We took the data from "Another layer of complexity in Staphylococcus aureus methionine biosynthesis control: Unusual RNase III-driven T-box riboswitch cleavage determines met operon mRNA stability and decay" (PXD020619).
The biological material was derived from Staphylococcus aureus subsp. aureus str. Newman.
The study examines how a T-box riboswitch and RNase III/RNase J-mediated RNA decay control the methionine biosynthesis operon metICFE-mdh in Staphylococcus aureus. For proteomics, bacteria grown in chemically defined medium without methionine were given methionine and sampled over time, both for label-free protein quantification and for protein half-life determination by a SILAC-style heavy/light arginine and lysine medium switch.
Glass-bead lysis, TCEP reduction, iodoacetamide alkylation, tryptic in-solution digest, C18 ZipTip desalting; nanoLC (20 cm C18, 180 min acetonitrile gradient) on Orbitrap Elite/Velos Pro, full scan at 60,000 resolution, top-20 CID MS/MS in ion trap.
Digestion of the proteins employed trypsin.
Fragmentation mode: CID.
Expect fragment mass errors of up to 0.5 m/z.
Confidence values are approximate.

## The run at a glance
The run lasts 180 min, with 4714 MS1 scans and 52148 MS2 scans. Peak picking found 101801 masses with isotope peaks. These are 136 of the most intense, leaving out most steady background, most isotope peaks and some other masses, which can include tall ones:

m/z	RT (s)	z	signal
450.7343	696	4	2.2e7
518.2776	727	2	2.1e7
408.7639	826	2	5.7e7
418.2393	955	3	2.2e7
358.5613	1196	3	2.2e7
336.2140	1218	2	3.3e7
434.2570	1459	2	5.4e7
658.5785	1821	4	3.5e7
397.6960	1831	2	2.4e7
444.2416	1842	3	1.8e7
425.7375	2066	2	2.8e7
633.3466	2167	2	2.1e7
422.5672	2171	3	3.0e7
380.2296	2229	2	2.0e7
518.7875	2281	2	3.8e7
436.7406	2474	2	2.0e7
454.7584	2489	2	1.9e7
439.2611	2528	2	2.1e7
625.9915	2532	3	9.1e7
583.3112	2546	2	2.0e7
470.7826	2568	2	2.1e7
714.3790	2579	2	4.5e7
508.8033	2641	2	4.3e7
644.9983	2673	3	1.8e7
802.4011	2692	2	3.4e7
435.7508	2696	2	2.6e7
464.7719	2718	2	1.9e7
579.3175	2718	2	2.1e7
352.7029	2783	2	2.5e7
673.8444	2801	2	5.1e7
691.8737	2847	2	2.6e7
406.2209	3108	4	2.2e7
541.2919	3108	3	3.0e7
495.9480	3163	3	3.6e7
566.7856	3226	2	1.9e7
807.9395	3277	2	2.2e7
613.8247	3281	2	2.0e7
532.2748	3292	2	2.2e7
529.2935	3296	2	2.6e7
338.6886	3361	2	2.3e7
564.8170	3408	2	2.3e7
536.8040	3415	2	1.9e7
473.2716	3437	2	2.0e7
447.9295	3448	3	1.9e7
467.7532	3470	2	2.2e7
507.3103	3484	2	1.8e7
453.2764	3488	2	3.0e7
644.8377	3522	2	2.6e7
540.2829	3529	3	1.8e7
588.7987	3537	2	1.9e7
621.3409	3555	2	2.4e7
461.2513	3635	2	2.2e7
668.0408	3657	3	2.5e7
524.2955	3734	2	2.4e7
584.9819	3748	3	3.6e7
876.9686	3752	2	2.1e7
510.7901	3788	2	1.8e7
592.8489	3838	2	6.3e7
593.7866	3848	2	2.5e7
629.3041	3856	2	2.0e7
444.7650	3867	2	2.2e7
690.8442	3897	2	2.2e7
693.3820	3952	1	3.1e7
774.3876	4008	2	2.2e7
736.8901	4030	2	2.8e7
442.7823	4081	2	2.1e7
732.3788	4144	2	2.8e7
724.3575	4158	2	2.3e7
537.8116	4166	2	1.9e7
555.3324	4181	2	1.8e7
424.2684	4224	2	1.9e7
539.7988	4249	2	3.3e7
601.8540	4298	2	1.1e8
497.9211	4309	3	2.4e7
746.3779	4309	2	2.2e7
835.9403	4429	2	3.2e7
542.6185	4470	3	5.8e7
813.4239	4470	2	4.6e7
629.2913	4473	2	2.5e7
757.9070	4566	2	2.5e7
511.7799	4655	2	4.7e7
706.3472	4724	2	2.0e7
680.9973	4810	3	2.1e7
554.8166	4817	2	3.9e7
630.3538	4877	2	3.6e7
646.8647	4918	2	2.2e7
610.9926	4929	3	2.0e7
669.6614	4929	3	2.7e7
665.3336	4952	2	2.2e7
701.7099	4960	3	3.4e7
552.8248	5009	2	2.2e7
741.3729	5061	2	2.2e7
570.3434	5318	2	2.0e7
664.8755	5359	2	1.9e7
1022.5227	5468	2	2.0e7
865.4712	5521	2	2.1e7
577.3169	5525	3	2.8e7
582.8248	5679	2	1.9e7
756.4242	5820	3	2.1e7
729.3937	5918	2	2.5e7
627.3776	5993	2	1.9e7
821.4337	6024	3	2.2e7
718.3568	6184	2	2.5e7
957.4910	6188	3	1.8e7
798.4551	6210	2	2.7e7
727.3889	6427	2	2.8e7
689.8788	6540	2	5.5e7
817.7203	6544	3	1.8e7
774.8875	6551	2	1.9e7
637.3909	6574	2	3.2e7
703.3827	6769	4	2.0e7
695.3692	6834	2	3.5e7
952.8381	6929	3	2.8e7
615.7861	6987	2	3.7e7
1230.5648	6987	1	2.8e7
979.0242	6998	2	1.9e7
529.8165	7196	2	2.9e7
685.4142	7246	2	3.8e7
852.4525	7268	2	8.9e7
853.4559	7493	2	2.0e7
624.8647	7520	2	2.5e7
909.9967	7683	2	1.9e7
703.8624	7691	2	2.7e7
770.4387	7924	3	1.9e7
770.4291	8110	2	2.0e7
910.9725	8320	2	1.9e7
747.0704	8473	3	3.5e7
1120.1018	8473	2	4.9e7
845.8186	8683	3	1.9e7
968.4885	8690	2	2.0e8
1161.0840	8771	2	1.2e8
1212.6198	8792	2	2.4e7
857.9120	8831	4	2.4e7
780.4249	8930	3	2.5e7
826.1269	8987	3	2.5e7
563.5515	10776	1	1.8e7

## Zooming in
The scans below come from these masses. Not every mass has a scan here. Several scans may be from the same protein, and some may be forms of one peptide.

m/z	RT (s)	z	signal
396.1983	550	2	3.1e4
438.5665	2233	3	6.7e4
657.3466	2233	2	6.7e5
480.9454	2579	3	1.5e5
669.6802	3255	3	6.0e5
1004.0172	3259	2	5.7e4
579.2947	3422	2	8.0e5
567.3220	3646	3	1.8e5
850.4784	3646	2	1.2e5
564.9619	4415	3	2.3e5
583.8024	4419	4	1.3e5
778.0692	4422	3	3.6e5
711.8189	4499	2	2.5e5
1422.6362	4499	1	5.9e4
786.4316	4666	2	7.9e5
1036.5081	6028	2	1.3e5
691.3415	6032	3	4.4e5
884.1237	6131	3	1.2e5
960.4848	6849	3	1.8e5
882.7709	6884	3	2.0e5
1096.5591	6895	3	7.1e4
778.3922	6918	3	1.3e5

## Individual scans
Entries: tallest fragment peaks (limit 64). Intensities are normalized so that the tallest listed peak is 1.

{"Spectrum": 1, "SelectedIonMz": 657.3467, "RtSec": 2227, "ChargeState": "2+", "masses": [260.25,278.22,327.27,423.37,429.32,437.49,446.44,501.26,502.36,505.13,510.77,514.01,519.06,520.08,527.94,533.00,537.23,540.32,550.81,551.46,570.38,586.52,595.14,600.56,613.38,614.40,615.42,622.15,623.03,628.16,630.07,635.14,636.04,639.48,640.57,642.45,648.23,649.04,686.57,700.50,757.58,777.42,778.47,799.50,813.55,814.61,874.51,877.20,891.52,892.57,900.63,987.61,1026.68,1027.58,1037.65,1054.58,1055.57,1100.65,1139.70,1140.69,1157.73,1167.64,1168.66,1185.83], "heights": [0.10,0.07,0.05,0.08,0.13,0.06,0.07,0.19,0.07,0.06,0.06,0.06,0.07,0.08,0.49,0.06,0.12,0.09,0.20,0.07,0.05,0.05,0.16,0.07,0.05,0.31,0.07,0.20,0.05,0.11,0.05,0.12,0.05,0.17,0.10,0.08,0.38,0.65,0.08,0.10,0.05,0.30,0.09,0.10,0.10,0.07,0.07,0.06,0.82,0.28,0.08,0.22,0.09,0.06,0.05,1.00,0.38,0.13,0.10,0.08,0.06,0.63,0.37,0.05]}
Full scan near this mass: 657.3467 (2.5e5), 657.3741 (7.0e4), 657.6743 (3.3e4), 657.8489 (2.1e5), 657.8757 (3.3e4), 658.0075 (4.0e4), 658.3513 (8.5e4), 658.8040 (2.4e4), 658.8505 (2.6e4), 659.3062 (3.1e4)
Annotated peaks: y2 +IK at 260.25; y3 +Y at 423.37; y4 +N at 537.23; y5 +Y at 700.50; y6 +I at 813.55; y9 +QSE at 1157.73; b4 at 501.26; b5 +I at 614.40; b6 +Y at 777.42; b7 +N at 891.52; b8 +Y at 1054.58; b8²⁺ at 527.94; b9 +I at 1167.64; y9-H2O²⁺ at 570.38; b7-NH3 at 874.51; b8-NH3 at 1037.65; y9-H2O or a9 at 1139.70; precursor-H2O²⁺ at 648.23; b4 13C at 502.36; b5 13C at 615.42; b6 13C at 778.47; y6 13C at 814.61; b7 13C at 892.57; b8 13C at 1055.57; b9 13C at 1168.66
ID: RQSEIYNYIK - very high, 99%

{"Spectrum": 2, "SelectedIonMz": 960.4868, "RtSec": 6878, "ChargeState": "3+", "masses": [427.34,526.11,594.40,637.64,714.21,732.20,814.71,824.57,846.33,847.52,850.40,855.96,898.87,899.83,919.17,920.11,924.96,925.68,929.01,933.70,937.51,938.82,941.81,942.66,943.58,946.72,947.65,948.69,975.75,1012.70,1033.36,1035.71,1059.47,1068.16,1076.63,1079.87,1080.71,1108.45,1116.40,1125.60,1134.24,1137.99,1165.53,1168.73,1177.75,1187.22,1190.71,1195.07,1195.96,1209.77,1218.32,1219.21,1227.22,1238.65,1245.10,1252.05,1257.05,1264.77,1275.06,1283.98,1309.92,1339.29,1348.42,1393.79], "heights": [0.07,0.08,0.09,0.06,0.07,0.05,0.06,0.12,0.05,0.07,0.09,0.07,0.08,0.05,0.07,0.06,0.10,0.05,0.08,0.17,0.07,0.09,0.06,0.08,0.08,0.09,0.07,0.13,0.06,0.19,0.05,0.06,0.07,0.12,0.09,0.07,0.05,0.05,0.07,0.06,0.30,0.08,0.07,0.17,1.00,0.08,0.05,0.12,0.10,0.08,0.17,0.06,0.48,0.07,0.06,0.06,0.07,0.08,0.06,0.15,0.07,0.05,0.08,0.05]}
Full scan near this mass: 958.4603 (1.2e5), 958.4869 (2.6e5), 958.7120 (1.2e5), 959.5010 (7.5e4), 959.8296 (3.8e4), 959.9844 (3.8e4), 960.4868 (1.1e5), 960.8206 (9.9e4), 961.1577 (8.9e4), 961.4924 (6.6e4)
Annotated peaks: y15²⁺ at 847.52; y18²⁺ +TND at 1012.70; y19²⁺ +Q at 1076.63; y20²⁺ +D at 1134.24; y21²⁺ +S at 1177.75; y22²⁺ +V at 1227.22; y23²⁺ +I at 1283.98; y24²⁺ +E at 1348.42; b4 at 427.34; y6-H2O at 594.40; y9-NH3 at 946.72; y22-H2O²⁺ at 1218.32; y21-H2O²⁺ or b11-H2O at 1168.73; y9-NH3 13C at 947.65
ID: AIEIVSDQTNDNINMEETIHVPVIGK - high, 90%

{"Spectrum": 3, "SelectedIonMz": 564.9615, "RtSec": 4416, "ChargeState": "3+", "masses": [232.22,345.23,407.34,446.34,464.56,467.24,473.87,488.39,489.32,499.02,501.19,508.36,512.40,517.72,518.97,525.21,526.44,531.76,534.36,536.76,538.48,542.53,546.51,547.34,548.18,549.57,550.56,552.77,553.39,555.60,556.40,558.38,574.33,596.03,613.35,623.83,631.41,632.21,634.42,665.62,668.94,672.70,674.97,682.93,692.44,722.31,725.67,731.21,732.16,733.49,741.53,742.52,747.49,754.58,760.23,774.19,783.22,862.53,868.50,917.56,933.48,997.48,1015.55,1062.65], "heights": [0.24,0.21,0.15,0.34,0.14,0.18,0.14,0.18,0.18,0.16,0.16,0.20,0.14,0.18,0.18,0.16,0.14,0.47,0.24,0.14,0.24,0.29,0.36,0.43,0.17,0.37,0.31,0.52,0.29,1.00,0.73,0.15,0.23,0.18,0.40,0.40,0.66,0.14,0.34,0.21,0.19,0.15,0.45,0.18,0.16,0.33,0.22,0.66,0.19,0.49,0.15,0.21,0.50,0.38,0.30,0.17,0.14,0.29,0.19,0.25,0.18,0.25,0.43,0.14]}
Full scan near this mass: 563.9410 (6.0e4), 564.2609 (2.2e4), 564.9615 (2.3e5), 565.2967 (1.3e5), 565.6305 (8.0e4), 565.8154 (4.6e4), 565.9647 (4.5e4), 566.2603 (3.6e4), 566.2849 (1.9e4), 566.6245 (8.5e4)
Annotated peaks: y2 +GR at 232.22; y3 +L at 345.23; y4 +T at 446.34; y5 +Q at 574.33; y6 +G at 631.41; y9²⁺ +DAE at 473.87; y13²⁺ at 754.58; b4 at 634.42; b5 +I at 747.49; b6 +D at 862.53; b7 +A at 933.48; b7²⁺ at 467.24; b8 +E at 1062.65; b8²⁺ at 531.76; b11²⁺ +GQT at 674.97; b12²⁺ +L at 731.21; b13²⁺ +G at 760.23
ID: K(+57.02)WYVIDAEGQTLGR - low, 40% / (+57.02)-KWYVIDAEGQTLGR - very low, 20%
The site of the modification is ambiguous.

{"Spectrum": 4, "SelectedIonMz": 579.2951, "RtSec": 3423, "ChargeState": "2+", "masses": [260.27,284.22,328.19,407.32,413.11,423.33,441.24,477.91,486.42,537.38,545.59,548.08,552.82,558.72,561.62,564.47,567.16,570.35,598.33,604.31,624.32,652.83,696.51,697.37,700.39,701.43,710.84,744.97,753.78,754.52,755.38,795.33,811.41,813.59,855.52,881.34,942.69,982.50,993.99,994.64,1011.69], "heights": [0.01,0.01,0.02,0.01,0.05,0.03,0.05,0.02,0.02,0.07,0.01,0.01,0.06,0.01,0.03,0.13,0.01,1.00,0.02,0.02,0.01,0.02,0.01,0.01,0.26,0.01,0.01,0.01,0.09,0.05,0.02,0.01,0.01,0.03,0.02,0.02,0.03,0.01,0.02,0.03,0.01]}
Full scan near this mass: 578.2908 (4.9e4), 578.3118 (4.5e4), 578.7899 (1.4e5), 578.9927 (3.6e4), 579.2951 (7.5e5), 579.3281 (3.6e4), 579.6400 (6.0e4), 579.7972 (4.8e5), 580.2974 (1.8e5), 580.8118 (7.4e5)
Against scan 1, this peptide measures about 156.10 Da lighter. The peaks in common include scan 1's y2, y3, y4, y5 and y6.
Annotated peaks: y2 +IK at 260.27; y3 +Y at 423.33; y4 +N at 537.38; y5 +Y at 700.39; y6 +I at 813.59; y7 +E at 942.69; b4-NH3 at 441.24; b5-NH3 at 604.31; b7-NH3 at 881.34; b8-NH3 at 994.64; precursor-H2O²⁺ at 570.35; y5 13C at 701.43
ID: QSEIYNYIK - very high, 99%

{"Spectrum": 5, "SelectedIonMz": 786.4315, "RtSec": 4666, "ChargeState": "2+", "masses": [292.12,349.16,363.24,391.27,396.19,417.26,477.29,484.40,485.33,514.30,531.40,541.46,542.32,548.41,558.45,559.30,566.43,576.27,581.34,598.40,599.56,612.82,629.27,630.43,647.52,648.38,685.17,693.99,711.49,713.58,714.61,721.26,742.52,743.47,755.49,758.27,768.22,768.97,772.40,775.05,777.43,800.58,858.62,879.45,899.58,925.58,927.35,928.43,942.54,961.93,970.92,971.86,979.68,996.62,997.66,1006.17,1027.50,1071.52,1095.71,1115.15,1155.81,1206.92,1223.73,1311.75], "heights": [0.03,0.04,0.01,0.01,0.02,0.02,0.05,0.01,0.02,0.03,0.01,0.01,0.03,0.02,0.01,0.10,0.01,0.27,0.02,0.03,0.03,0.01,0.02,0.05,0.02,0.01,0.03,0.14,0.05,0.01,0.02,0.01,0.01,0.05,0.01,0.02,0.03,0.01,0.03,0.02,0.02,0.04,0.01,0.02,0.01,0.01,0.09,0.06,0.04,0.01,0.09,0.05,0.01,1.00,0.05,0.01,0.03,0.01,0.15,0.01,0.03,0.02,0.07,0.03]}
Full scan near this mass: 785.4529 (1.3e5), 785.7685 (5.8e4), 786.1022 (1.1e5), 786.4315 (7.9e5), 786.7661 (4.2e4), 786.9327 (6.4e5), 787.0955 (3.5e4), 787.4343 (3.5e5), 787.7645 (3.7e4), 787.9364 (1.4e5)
Annotated peaks: y4 at 417.26; y6 +NV at 630.43; y7 +I at 743.47; y8 +G at 800.58; y10 +PV at 996.62; y11 +V at 1095.71; y12 +Q at 1223.73; y13²⁺ +Y at 693.99; b3 +NAY at 349.16; b4 +Q at 477.29; b5 +V at 576.27; b7 +PV at 772.40; b9 +GI at 942.54; b13 at 1311.75; b5-NH3 at 559.30; precursor-H2O²⁺ at 777.43; y10 13C at 997.66
ID: NAYQVPVGINVGVNK - very high, 99%

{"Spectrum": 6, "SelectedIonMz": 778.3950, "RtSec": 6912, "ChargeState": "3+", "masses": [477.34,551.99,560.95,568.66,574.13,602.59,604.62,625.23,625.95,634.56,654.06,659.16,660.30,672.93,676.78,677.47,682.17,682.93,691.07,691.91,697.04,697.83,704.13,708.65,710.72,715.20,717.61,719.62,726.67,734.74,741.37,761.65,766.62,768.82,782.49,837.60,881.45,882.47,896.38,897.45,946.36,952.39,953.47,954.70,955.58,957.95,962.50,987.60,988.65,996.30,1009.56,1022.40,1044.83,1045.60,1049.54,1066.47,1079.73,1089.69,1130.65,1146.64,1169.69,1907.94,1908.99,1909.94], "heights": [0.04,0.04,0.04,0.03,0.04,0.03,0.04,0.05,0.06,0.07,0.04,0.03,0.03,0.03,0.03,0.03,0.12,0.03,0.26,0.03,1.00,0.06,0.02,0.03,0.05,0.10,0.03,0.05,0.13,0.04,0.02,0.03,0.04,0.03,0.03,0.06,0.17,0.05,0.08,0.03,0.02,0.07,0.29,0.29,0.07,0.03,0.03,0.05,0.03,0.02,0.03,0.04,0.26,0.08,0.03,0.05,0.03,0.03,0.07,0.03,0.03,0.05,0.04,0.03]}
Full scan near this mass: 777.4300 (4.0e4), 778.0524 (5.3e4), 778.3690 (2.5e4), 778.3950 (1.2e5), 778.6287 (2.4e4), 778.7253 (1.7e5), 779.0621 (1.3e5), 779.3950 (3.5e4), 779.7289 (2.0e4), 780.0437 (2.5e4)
Annotated peaks: -
ID: not identified

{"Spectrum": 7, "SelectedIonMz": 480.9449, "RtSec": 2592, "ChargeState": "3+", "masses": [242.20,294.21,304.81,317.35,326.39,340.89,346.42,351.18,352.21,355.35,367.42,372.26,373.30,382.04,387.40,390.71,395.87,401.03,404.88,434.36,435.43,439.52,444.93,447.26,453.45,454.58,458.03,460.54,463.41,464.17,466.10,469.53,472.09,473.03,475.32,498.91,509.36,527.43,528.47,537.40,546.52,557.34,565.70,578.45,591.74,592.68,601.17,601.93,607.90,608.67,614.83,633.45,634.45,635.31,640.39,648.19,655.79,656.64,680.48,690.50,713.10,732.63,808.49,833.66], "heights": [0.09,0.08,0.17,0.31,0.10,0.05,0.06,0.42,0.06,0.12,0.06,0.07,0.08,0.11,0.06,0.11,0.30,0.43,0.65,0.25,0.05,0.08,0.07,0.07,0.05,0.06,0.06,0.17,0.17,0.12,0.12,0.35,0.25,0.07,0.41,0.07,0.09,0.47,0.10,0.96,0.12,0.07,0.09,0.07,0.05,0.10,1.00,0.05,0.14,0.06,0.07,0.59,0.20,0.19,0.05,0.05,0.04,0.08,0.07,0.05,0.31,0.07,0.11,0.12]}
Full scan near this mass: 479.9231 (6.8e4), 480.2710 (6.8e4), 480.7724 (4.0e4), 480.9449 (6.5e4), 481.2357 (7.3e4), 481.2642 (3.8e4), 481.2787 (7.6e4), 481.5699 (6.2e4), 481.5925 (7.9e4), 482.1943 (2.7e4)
Annotated peaks: y5 at 633.45; y5²⁺ at 317.35; y6 +V at 732.63; y7 +T at 833.66; y10²⁺ +HDV at 592.68; b4 at 509.36; b5²⁺ +V at 304.81; b6²⁺ +T at 355.35; b7 +V at 808.49; b7²⁺ at 404.88; b8²⁺ +P at 453.45; y2-H2O at 242.20; y10³⁺ or b7-H2O²⁺ at 395.87; precursor-H2O³⁺ at 475.32; y5 13C at 634.45
ID: KQHDVTVPIYLK - very high, 99%

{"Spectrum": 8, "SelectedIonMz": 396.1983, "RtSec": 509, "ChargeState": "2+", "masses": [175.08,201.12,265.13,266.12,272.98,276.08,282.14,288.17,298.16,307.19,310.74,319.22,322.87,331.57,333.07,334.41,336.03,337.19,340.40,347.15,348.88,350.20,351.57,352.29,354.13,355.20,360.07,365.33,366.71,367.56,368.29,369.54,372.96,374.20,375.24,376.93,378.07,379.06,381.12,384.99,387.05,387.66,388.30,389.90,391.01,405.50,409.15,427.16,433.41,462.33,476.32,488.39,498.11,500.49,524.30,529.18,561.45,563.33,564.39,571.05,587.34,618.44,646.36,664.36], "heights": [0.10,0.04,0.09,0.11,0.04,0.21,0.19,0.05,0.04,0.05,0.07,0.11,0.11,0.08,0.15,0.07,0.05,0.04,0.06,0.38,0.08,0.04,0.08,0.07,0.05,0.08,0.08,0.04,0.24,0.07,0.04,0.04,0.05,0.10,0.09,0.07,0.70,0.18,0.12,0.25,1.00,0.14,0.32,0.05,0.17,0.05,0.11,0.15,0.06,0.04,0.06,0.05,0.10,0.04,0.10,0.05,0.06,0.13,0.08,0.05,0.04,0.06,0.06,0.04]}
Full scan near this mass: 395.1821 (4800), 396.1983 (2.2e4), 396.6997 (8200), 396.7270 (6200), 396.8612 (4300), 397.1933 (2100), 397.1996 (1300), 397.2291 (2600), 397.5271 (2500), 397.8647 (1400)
Annotated peaks: y1 +R at 175.08; y2 +T at 276.08; y3 +A at 347.15; y4 +E at 476.32; y5 +S at 563.33; y5²⁺ at 282.14; b3-H2O at 298.16; b4-H2O at 427.16; b5-H2O at 498.11; a2 at 201.12; a3 at 288.17; precursor-H2O²⁺ at 387.05
ID: EVSEATR - high, 90%

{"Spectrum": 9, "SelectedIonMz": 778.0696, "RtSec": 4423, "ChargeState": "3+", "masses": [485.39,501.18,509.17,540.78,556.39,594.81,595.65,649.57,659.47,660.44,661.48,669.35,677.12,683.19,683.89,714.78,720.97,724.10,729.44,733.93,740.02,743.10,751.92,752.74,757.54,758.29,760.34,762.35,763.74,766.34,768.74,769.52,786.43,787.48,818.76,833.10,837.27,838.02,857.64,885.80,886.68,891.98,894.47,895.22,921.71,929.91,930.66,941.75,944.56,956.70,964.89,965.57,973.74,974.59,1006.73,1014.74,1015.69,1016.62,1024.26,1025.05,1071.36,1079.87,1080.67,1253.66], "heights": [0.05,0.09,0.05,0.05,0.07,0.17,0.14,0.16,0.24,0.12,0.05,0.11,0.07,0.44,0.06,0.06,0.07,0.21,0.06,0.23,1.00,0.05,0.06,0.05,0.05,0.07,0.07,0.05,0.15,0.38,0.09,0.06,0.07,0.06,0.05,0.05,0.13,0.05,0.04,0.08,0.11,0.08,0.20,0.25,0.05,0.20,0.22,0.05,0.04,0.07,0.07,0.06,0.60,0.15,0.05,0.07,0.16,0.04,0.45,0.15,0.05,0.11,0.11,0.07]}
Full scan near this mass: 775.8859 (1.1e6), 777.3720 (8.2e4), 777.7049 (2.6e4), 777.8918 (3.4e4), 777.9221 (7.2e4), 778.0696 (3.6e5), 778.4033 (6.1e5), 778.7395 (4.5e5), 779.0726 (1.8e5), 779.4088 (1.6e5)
Annotated peaks: y11²⁺ at 594.81; y13²⁺ +EE at 724.10; y16²⁺ +NKV at 894.47; y18²⁺ +SA at 973.74; y18³⁺ at 649.57; y19²⁺ +T at 1024.26; y19³⁺ at 683.19; y21³⁺ +GL at 740.02; b9 at 886.68; b10 +E at 1015.69; b19²⁺ at 941.75; b21²⁺ +FE at 1079.87; y7-NH3 at 857.64; b7 or y12²⁺ at 659.47; b10 13C at 1016.62
ID: DGLTSANKVEEGGLSGRPLFER - very high, 99%

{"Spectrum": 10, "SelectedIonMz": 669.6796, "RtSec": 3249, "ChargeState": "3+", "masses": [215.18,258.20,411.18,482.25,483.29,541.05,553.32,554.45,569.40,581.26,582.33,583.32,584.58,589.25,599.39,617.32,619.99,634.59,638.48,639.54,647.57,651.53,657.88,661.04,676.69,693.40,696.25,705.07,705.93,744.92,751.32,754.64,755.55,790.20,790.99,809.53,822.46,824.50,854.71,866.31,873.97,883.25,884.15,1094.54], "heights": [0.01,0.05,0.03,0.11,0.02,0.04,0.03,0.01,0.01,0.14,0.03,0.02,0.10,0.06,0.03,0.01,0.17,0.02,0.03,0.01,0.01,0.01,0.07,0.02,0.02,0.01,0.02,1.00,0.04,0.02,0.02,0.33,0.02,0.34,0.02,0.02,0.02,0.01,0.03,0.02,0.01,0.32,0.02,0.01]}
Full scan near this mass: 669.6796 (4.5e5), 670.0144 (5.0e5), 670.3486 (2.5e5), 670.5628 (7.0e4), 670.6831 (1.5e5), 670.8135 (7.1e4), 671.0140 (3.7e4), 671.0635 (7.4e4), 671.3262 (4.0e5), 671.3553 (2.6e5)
Annotated peaks: y10²⁺ at 541.05; y11²⁺ +S at 584.58; y12²⁺ +A at 619.99; y13²⁺ +L at 676.69; y14²⁺ +G at 705.07; y15²⁺ +V at 754.64; y16²⁺ +A at 790.20; y17²⁺ +E at 854.71; y18²⁺ +G at 883.25; y18³⁺ at 589.25; b6 at 599.39; b4-H2O at 411.18; b5-H2O at 482.25; b6-H2O at 581.26; b8-H2O at 751.32; b5-H2O 13C at 483.29; b6-H2O 13C at 582.33
ID: EIGEAVGLASSSTVHGHLSR - very high, 99%

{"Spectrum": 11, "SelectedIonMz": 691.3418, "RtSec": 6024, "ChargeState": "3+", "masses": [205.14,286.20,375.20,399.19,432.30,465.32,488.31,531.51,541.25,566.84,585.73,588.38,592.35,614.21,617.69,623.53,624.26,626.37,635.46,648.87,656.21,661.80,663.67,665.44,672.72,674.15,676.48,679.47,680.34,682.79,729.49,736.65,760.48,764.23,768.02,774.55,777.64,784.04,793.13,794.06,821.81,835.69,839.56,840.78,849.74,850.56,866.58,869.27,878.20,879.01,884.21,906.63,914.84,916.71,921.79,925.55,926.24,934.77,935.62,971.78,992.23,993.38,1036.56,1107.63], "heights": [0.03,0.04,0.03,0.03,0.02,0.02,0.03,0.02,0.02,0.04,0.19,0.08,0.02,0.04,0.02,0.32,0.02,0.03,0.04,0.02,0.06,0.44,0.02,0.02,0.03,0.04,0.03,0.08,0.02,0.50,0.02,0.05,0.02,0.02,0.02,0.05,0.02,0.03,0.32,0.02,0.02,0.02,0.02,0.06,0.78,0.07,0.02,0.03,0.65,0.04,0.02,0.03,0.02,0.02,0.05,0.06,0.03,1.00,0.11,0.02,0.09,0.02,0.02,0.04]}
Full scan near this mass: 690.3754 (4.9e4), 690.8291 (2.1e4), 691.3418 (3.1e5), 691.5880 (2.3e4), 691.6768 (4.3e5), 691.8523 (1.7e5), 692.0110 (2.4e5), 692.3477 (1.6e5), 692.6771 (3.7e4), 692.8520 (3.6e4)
Annotated peaks: y2 +DA at 205.14; y4 +GL at 375.20; y5 +I at 488.31; b10²⁺ at 635.46; b13²⁺ +SDI at 793.13; b14²⁺ +I at 849.74; b15²⁺ +G at 878.20; b16²⁺ +L at 934.77; b16³⁺ at 623.53; b17²⁺ +D at 992.23; b17³⁺ at 661.80; b9²⁺ or b15³⁺ at 585.73
ID: YLKDHHFDNVSDIIGLDA - very high, 99%

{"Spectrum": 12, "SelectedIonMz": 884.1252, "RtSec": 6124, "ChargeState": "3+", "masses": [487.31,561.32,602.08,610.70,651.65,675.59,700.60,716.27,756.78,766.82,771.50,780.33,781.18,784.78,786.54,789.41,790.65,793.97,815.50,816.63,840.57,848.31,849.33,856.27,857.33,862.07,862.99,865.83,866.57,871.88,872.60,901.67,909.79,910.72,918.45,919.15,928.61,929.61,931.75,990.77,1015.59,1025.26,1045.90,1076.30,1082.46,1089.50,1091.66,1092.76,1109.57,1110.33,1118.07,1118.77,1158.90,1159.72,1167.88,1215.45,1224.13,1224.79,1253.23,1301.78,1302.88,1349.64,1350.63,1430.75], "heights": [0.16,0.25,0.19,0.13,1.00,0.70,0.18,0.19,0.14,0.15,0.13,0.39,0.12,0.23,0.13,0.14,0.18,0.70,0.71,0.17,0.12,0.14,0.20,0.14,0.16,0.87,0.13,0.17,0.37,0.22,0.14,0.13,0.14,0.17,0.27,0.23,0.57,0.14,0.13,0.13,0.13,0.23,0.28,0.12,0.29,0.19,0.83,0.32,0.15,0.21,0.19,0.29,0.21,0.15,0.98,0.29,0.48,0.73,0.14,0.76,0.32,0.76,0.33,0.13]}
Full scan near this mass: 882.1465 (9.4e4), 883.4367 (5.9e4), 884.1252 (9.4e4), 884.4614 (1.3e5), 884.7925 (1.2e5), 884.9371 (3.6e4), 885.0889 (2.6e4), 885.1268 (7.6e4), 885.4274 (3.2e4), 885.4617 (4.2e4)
Annotated peaks: y5 at 487.31; y7 +NV at 700.60; y8 +D at 815.50; y9 +L at 928.61; y10 +Y at 1091.66; y12 +PI at 1301.78; y12²⁺ at 651.65; y13 +E at 1430.75; y13²⁺ at 716.27; y19²⁺ at 1045.90; b4 at 561.32; b9 at 1089.50; b11 +ME at 1349.64; b11²⁺ at 675.59; b13²⁺ +PI at 780.33; b14²⁺ +Y at 862.07; b15²⁺ +L at 918.45; b18²⁺ +DNV at 1082.46; b19²⁺ +A at 1118.07; b20²⁺ +V at 1167.88; b21²⁺ +I at 1224.13; b13-H2O²⁺ at 771.50; y8 13C at 816.63; y9 13C at 929.61; y10 13C at 1092.76; y12 13C at 1302.88; b11 13C at 1350.63
ID: YRLQPENSTMEPIYLDNVAVIGK - very high, 99%

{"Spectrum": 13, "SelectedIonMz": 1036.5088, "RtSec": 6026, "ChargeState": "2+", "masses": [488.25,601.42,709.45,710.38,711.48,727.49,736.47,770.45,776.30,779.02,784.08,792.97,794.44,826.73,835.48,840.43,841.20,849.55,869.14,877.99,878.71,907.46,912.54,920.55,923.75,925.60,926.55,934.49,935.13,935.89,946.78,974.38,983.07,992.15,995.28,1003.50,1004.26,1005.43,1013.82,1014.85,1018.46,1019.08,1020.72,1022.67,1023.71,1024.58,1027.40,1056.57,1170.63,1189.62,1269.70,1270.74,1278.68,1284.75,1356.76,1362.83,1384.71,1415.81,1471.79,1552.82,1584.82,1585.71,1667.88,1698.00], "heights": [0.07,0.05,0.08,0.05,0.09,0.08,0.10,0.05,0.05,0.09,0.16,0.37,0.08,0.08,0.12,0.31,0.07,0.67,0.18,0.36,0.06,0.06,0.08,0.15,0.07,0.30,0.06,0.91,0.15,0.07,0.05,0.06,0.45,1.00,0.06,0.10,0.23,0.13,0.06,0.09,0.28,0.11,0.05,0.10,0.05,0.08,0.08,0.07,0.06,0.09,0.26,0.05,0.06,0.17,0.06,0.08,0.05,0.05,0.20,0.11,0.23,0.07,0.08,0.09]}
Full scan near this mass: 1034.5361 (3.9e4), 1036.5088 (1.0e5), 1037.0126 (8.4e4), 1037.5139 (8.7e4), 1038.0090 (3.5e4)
The same neutral mass as scan 11, in a different charge state and at about the same time. Shared peaks include scan 11's b13²⁺, b14²⁺, b15²⁺, b16²⁺, b17²⁺ and y5.
Annotated peaks: y5 at 488.25; y6 +I at 601.42; y12 at 1278.68; y13 +H at 1415.81; y14 +H at 1552.82; y15 +D at 1667.88; b6 at 794.44; b8 +FD at 1056.57; b9 +N at 1170.63; b10 +V at 1269.70; b11 +S at 1356.76; b12 +D at 1471.79; b12²⁺ at 736.47; b13 +I at 1584.82; b13²⁺ at 792.97; b14 +I at 1698.00; b14²⁺ at 849.55; b15²⁺ +G at 877.99; b16²⁺ +L at 934.49; b17²⁺ +D at 992.15; b6-H2O at 776.30; b17-H2O²⁺ at 983.07; precursor-H2O²⁺ at 1027.40; b10 13C at 1270.74; b13 13C at 1585.71
ID: YLKDHHFDNVSDIIGLDA - very high, 99%

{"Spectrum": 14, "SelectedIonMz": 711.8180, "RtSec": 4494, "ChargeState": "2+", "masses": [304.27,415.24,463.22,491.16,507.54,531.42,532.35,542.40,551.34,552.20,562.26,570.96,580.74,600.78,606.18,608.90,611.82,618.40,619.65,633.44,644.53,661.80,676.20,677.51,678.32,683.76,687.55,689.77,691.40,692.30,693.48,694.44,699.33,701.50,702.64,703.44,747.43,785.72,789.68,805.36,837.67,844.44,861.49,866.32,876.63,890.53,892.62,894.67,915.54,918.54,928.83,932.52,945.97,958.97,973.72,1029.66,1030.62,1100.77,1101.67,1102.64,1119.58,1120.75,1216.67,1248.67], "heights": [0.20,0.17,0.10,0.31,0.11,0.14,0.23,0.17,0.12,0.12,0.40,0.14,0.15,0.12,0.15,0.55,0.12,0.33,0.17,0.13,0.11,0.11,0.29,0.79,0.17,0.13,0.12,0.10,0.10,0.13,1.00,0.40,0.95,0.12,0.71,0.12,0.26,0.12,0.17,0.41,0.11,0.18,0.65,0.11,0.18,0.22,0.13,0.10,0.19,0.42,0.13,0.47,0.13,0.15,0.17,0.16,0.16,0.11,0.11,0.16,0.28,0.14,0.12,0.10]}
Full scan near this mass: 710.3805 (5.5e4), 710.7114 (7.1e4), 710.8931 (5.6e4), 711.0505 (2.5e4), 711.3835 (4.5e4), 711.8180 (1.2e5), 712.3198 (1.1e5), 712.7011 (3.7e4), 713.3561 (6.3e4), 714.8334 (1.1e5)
Annotated peaks: y2 +ER at 304.27; y4 +NI at 531.42; y5 +S at 618.40; y6 +E at 747.43; y7 +N at 861.49; y8 +A at 932.52; y9²⁺ +M at 532.35; b4 at 491.16; b5 +A at 562.26; b6 +N at 676.20; b7 +E at 805.36; b10 +SNI at 1119.58; b11 +E at 1248.67; y7-NH3 at 844.44; a4 at 463.22; precursor-H2O²⁺ at 702.64; b10 13C at 1120.75
ID: (-17.03)-QTFMANESNIER - very high, 99%

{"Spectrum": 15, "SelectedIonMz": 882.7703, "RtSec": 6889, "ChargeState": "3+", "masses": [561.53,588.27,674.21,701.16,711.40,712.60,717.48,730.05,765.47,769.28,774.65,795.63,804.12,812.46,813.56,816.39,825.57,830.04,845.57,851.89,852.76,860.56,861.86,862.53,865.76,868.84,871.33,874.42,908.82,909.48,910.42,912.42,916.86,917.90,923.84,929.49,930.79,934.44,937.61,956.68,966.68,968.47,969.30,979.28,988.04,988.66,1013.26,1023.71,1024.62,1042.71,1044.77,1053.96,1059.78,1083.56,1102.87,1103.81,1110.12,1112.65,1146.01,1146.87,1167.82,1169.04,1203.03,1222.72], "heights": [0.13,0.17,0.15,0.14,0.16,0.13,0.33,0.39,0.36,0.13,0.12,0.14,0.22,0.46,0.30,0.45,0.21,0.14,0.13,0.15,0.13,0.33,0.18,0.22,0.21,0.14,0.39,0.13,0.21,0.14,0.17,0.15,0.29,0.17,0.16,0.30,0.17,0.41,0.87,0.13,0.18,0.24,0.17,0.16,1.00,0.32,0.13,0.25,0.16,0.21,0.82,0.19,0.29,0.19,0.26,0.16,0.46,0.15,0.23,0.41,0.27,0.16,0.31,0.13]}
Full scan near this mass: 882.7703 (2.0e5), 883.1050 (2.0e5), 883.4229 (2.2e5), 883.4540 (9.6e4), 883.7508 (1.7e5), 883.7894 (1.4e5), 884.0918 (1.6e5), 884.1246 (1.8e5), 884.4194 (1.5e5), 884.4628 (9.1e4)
Annotated peaks: y6 at 711.40; y7 +T at 812.46; y10 +DGV at 1083.56; y16²⁺ at 923.84; y18²⁺ +TV at 1023.71; y20²⁺ +SA at 1102.87; y22²⁺ +LS at 1203.03; b10 at 1044.77; b13²⁺ +LKD at 701.16; b16²⁺ +YDG at 868.84; y9 or b18²⁺ at 968.47; y7 13C at 813.56
ID: ELLSSATVDQLKDYDGVTTMQFGK - very high, 99%

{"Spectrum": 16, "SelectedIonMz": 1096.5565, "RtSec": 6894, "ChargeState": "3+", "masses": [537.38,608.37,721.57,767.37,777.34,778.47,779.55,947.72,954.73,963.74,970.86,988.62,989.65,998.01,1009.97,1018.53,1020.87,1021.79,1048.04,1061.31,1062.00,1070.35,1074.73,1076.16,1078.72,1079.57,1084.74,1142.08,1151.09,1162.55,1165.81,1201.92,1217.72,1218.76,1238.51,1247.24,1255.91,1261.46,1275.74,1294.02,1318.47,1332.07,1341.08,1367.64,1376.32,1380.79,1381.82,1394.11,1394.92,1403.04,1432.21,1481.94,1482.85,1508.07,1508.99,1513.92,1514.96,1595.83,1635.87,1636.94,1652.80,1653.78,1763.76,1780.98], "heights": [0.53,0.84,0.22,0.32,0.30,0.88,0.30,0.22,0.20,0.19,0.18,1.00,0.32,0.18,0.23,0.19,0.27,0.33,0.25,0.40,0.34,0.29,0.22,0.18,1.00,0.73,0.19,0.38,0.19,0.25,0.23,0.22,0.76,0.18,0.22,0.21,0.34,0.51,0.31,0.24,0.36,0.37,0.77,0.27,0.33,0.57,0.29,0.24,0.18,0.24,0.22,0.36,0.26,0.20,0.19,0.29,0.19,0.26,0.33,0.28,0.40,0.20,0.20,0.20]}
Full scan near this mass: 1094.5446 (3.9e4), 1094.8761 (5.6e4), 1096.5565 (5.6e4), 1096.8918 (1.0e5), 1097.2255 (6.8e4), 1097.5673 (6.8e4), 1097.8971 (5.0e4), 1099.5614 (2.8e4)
Annotated peaks: y5 at 537.38; y6 +A at 608.37; y7 +L at 721.57; y8 +G at 778.47; y10 +PI at 988.62; y12 +DN at 1217.72; y13 +Y at 1380.79; y14 +T at 1481.94; y15 +N at 1595.83; y16 +G at 1652.80; y17 +Q at 1780.98; y18²⁺ +I at 947.72; y19²⁺ +T at 998.01; y20²⁺ +Q at 1062.00; y22²⁺ +LS at 1162.55; y24²⁺ +PT at 1261.46; y25²⁺ +N at 1318.47; y28³⁺ +TYK at 1009.97; b6 at 767.37; b9 +PTL at 1078.72; b10 +S at 1165.81; b14 at 1635.87; b17²⁺ +GNT at 954.73; b22²⁺ at 1255.91; b24²⁺ +GL at 1341.08; b25²⁺ +A at 1376.32; b28²⁺ +AGF at 1513.92; b19-H2O²⁺ or y11-H2O at 1084.74; y8 13C at 779.55; y10 13C at 989.65; b9 13C at 1079.57; y12 13C at 1218.76; y13 13C at 1381.82; y14 13C at 1482.85; b14 13C at 1636.94; y16 13C at 1653.78
ID: LFTYKNPTLSQTIQGNTYDNPIGLAAGFDK - very high, 99%

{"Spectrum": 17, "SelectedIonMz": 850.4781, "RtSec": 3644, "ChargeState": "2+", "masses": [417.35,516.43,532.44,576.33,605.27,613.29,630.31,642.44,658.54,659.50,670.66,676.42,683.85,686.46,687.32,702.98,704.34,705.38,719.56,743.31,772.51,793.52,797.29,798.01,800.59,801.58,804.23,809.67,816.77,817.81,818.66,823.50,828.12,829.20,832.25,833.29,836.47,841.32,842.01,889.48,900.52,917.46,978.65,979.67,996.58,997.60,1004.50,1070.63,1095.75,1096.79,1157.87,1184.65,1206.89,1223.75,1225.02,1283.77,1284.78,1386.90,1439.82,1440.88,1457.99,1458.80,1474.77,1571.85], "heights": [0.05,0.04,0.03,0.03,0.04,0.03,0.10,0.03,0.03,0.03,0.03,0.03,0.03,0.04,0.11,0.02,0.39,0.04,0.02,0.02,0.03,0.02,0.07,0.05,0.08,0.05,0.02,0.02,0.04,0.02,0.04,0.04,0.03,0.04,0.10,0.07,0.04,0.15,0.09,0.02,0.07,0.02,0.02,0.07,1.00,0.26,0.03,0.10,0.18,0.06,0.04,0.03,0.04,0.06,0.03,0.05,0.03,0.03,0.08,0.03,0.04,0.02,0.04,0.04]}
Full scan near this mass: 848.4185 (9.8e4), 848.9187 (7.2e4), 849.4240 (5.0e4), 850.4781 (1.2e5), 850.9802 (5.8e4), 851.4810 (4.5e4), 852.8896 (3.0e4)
Against scan 5, this peptide measures about 128.09 Da heavier. The peaks in common include that scan's y4, y6, y8, y10, y11 and y12. Moved by the same mass: scan 5's b4 to 605.27 (b5 here), b5 to 704.34 (b6 here), b7 to 900.52 (b8 here), b9 to 1070.63 (b10 here), b13 to 1439.82 (b14 here).
Annotated peaks: y4 at 417.35; y5 +V at 516.43; y6 +N at 630.31; y8 +GI at 800.59; y10 +PV at 996.58; y11 +V at 1095.75; y12 +Q at 1223.75; y13 +Y at 1386.90; y14 +A at 1457.99; y15 +N at 1571.85; b5 at 605.27; b6 +V at 704.34; b8 +PV at 900.52; b10 +GI at 1070.63; b11 +N at 1184.65; b12 +V at 1283.77; b14 +GV at 1439.82; y6-NH3 at 613.29; y10-H2O at 978.65; y10-NH3 at 979.67; b6-H2O at 686.46; b6-NH3 at 687.32; a6 at 676.42; precursor-H2O²⁺ at 841.32; b6 13C at 705.38; y10 13C at 997.60; y11 13C at 1096.79; b12 13C at 1284.78; y14 13C at 1458.80
ID: KNAYQVPVGINVGVNK - very high, 99%

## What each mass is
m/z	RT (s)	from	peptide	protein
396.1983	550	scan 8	EVSEATR	-
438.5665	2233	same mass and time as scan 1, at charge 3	RQSEIYNYIK	lexA
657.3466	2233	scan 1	RQSEIYNYIK	lexA
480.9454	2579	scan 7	KQHDVTVPIYLK	pyrD
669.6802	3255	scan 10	EIGEAVGLASSSTVHGHLSR	lexA
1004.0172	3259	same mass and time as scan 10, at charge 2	EIGEAVGLASSSTVHGHLSR	lexA
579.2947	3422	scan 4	QSEIYNYIK	lexA
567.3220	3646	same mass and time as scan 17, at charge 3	KNAYQVPVGINVGVNK	pyrD
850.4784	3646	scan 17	KNAYQVPVGINVGVNK	pyrD
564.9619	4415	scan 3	K(+57.02)WYVIDAEGQTLGR (only a guess)	rplM, if the peptide is right
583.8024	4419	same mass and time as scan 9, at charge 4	DGLTSANKVEEGGLSGRPLFER	pyrD
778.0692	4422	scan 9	DGLTSANKVEEGGLSGRPLFER	pyrD
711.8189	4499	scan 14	(-17.03)-QTFMANESNIER	rplM
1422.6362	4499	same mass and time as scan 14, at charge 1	(-17.03)-QTFMANESNIER	rplM
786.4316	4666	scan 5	NAYQVPVGINVGVNK	pyrD
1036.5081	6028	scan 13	YLKDHHFDNVSDIIGLDA	pyrD
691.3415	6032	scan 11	YLKDHHFDNVSDIIGLDA	pyrD
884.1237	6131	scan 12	YRLQPENSTMEPIYLDNVAVIGK	lexA
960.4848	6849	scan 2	AIEIVSDQTNDNINMEETIHVPVIGK	lexA
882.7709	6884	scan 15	ELLSSATVDQLKDYDGVTTMQFGK	ldhD
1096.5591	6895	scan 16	LFTYKNPTLSQTIQGNTYDNPIGLAAGFDK	pyrD
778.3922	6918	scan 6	unlabelled	-

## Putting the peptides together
- Scans 1, 2, 4, 10 and 12: 5 peptides of LexA repressor (lexA, P65819). These scans cover residues 7-16, 30-49, 65-90 and 177-199 of its 207 residues.
- Scans 5, 7, 9, 11, 13, 16 and 17: 6 peptides of Dihydroorotate dehydrogenase (quinone) (pyrD, A0A0H3KAP8). These scans cover residues 41-70, 133-148, 206-217, 251-272 and 337-354 of its 354 residues.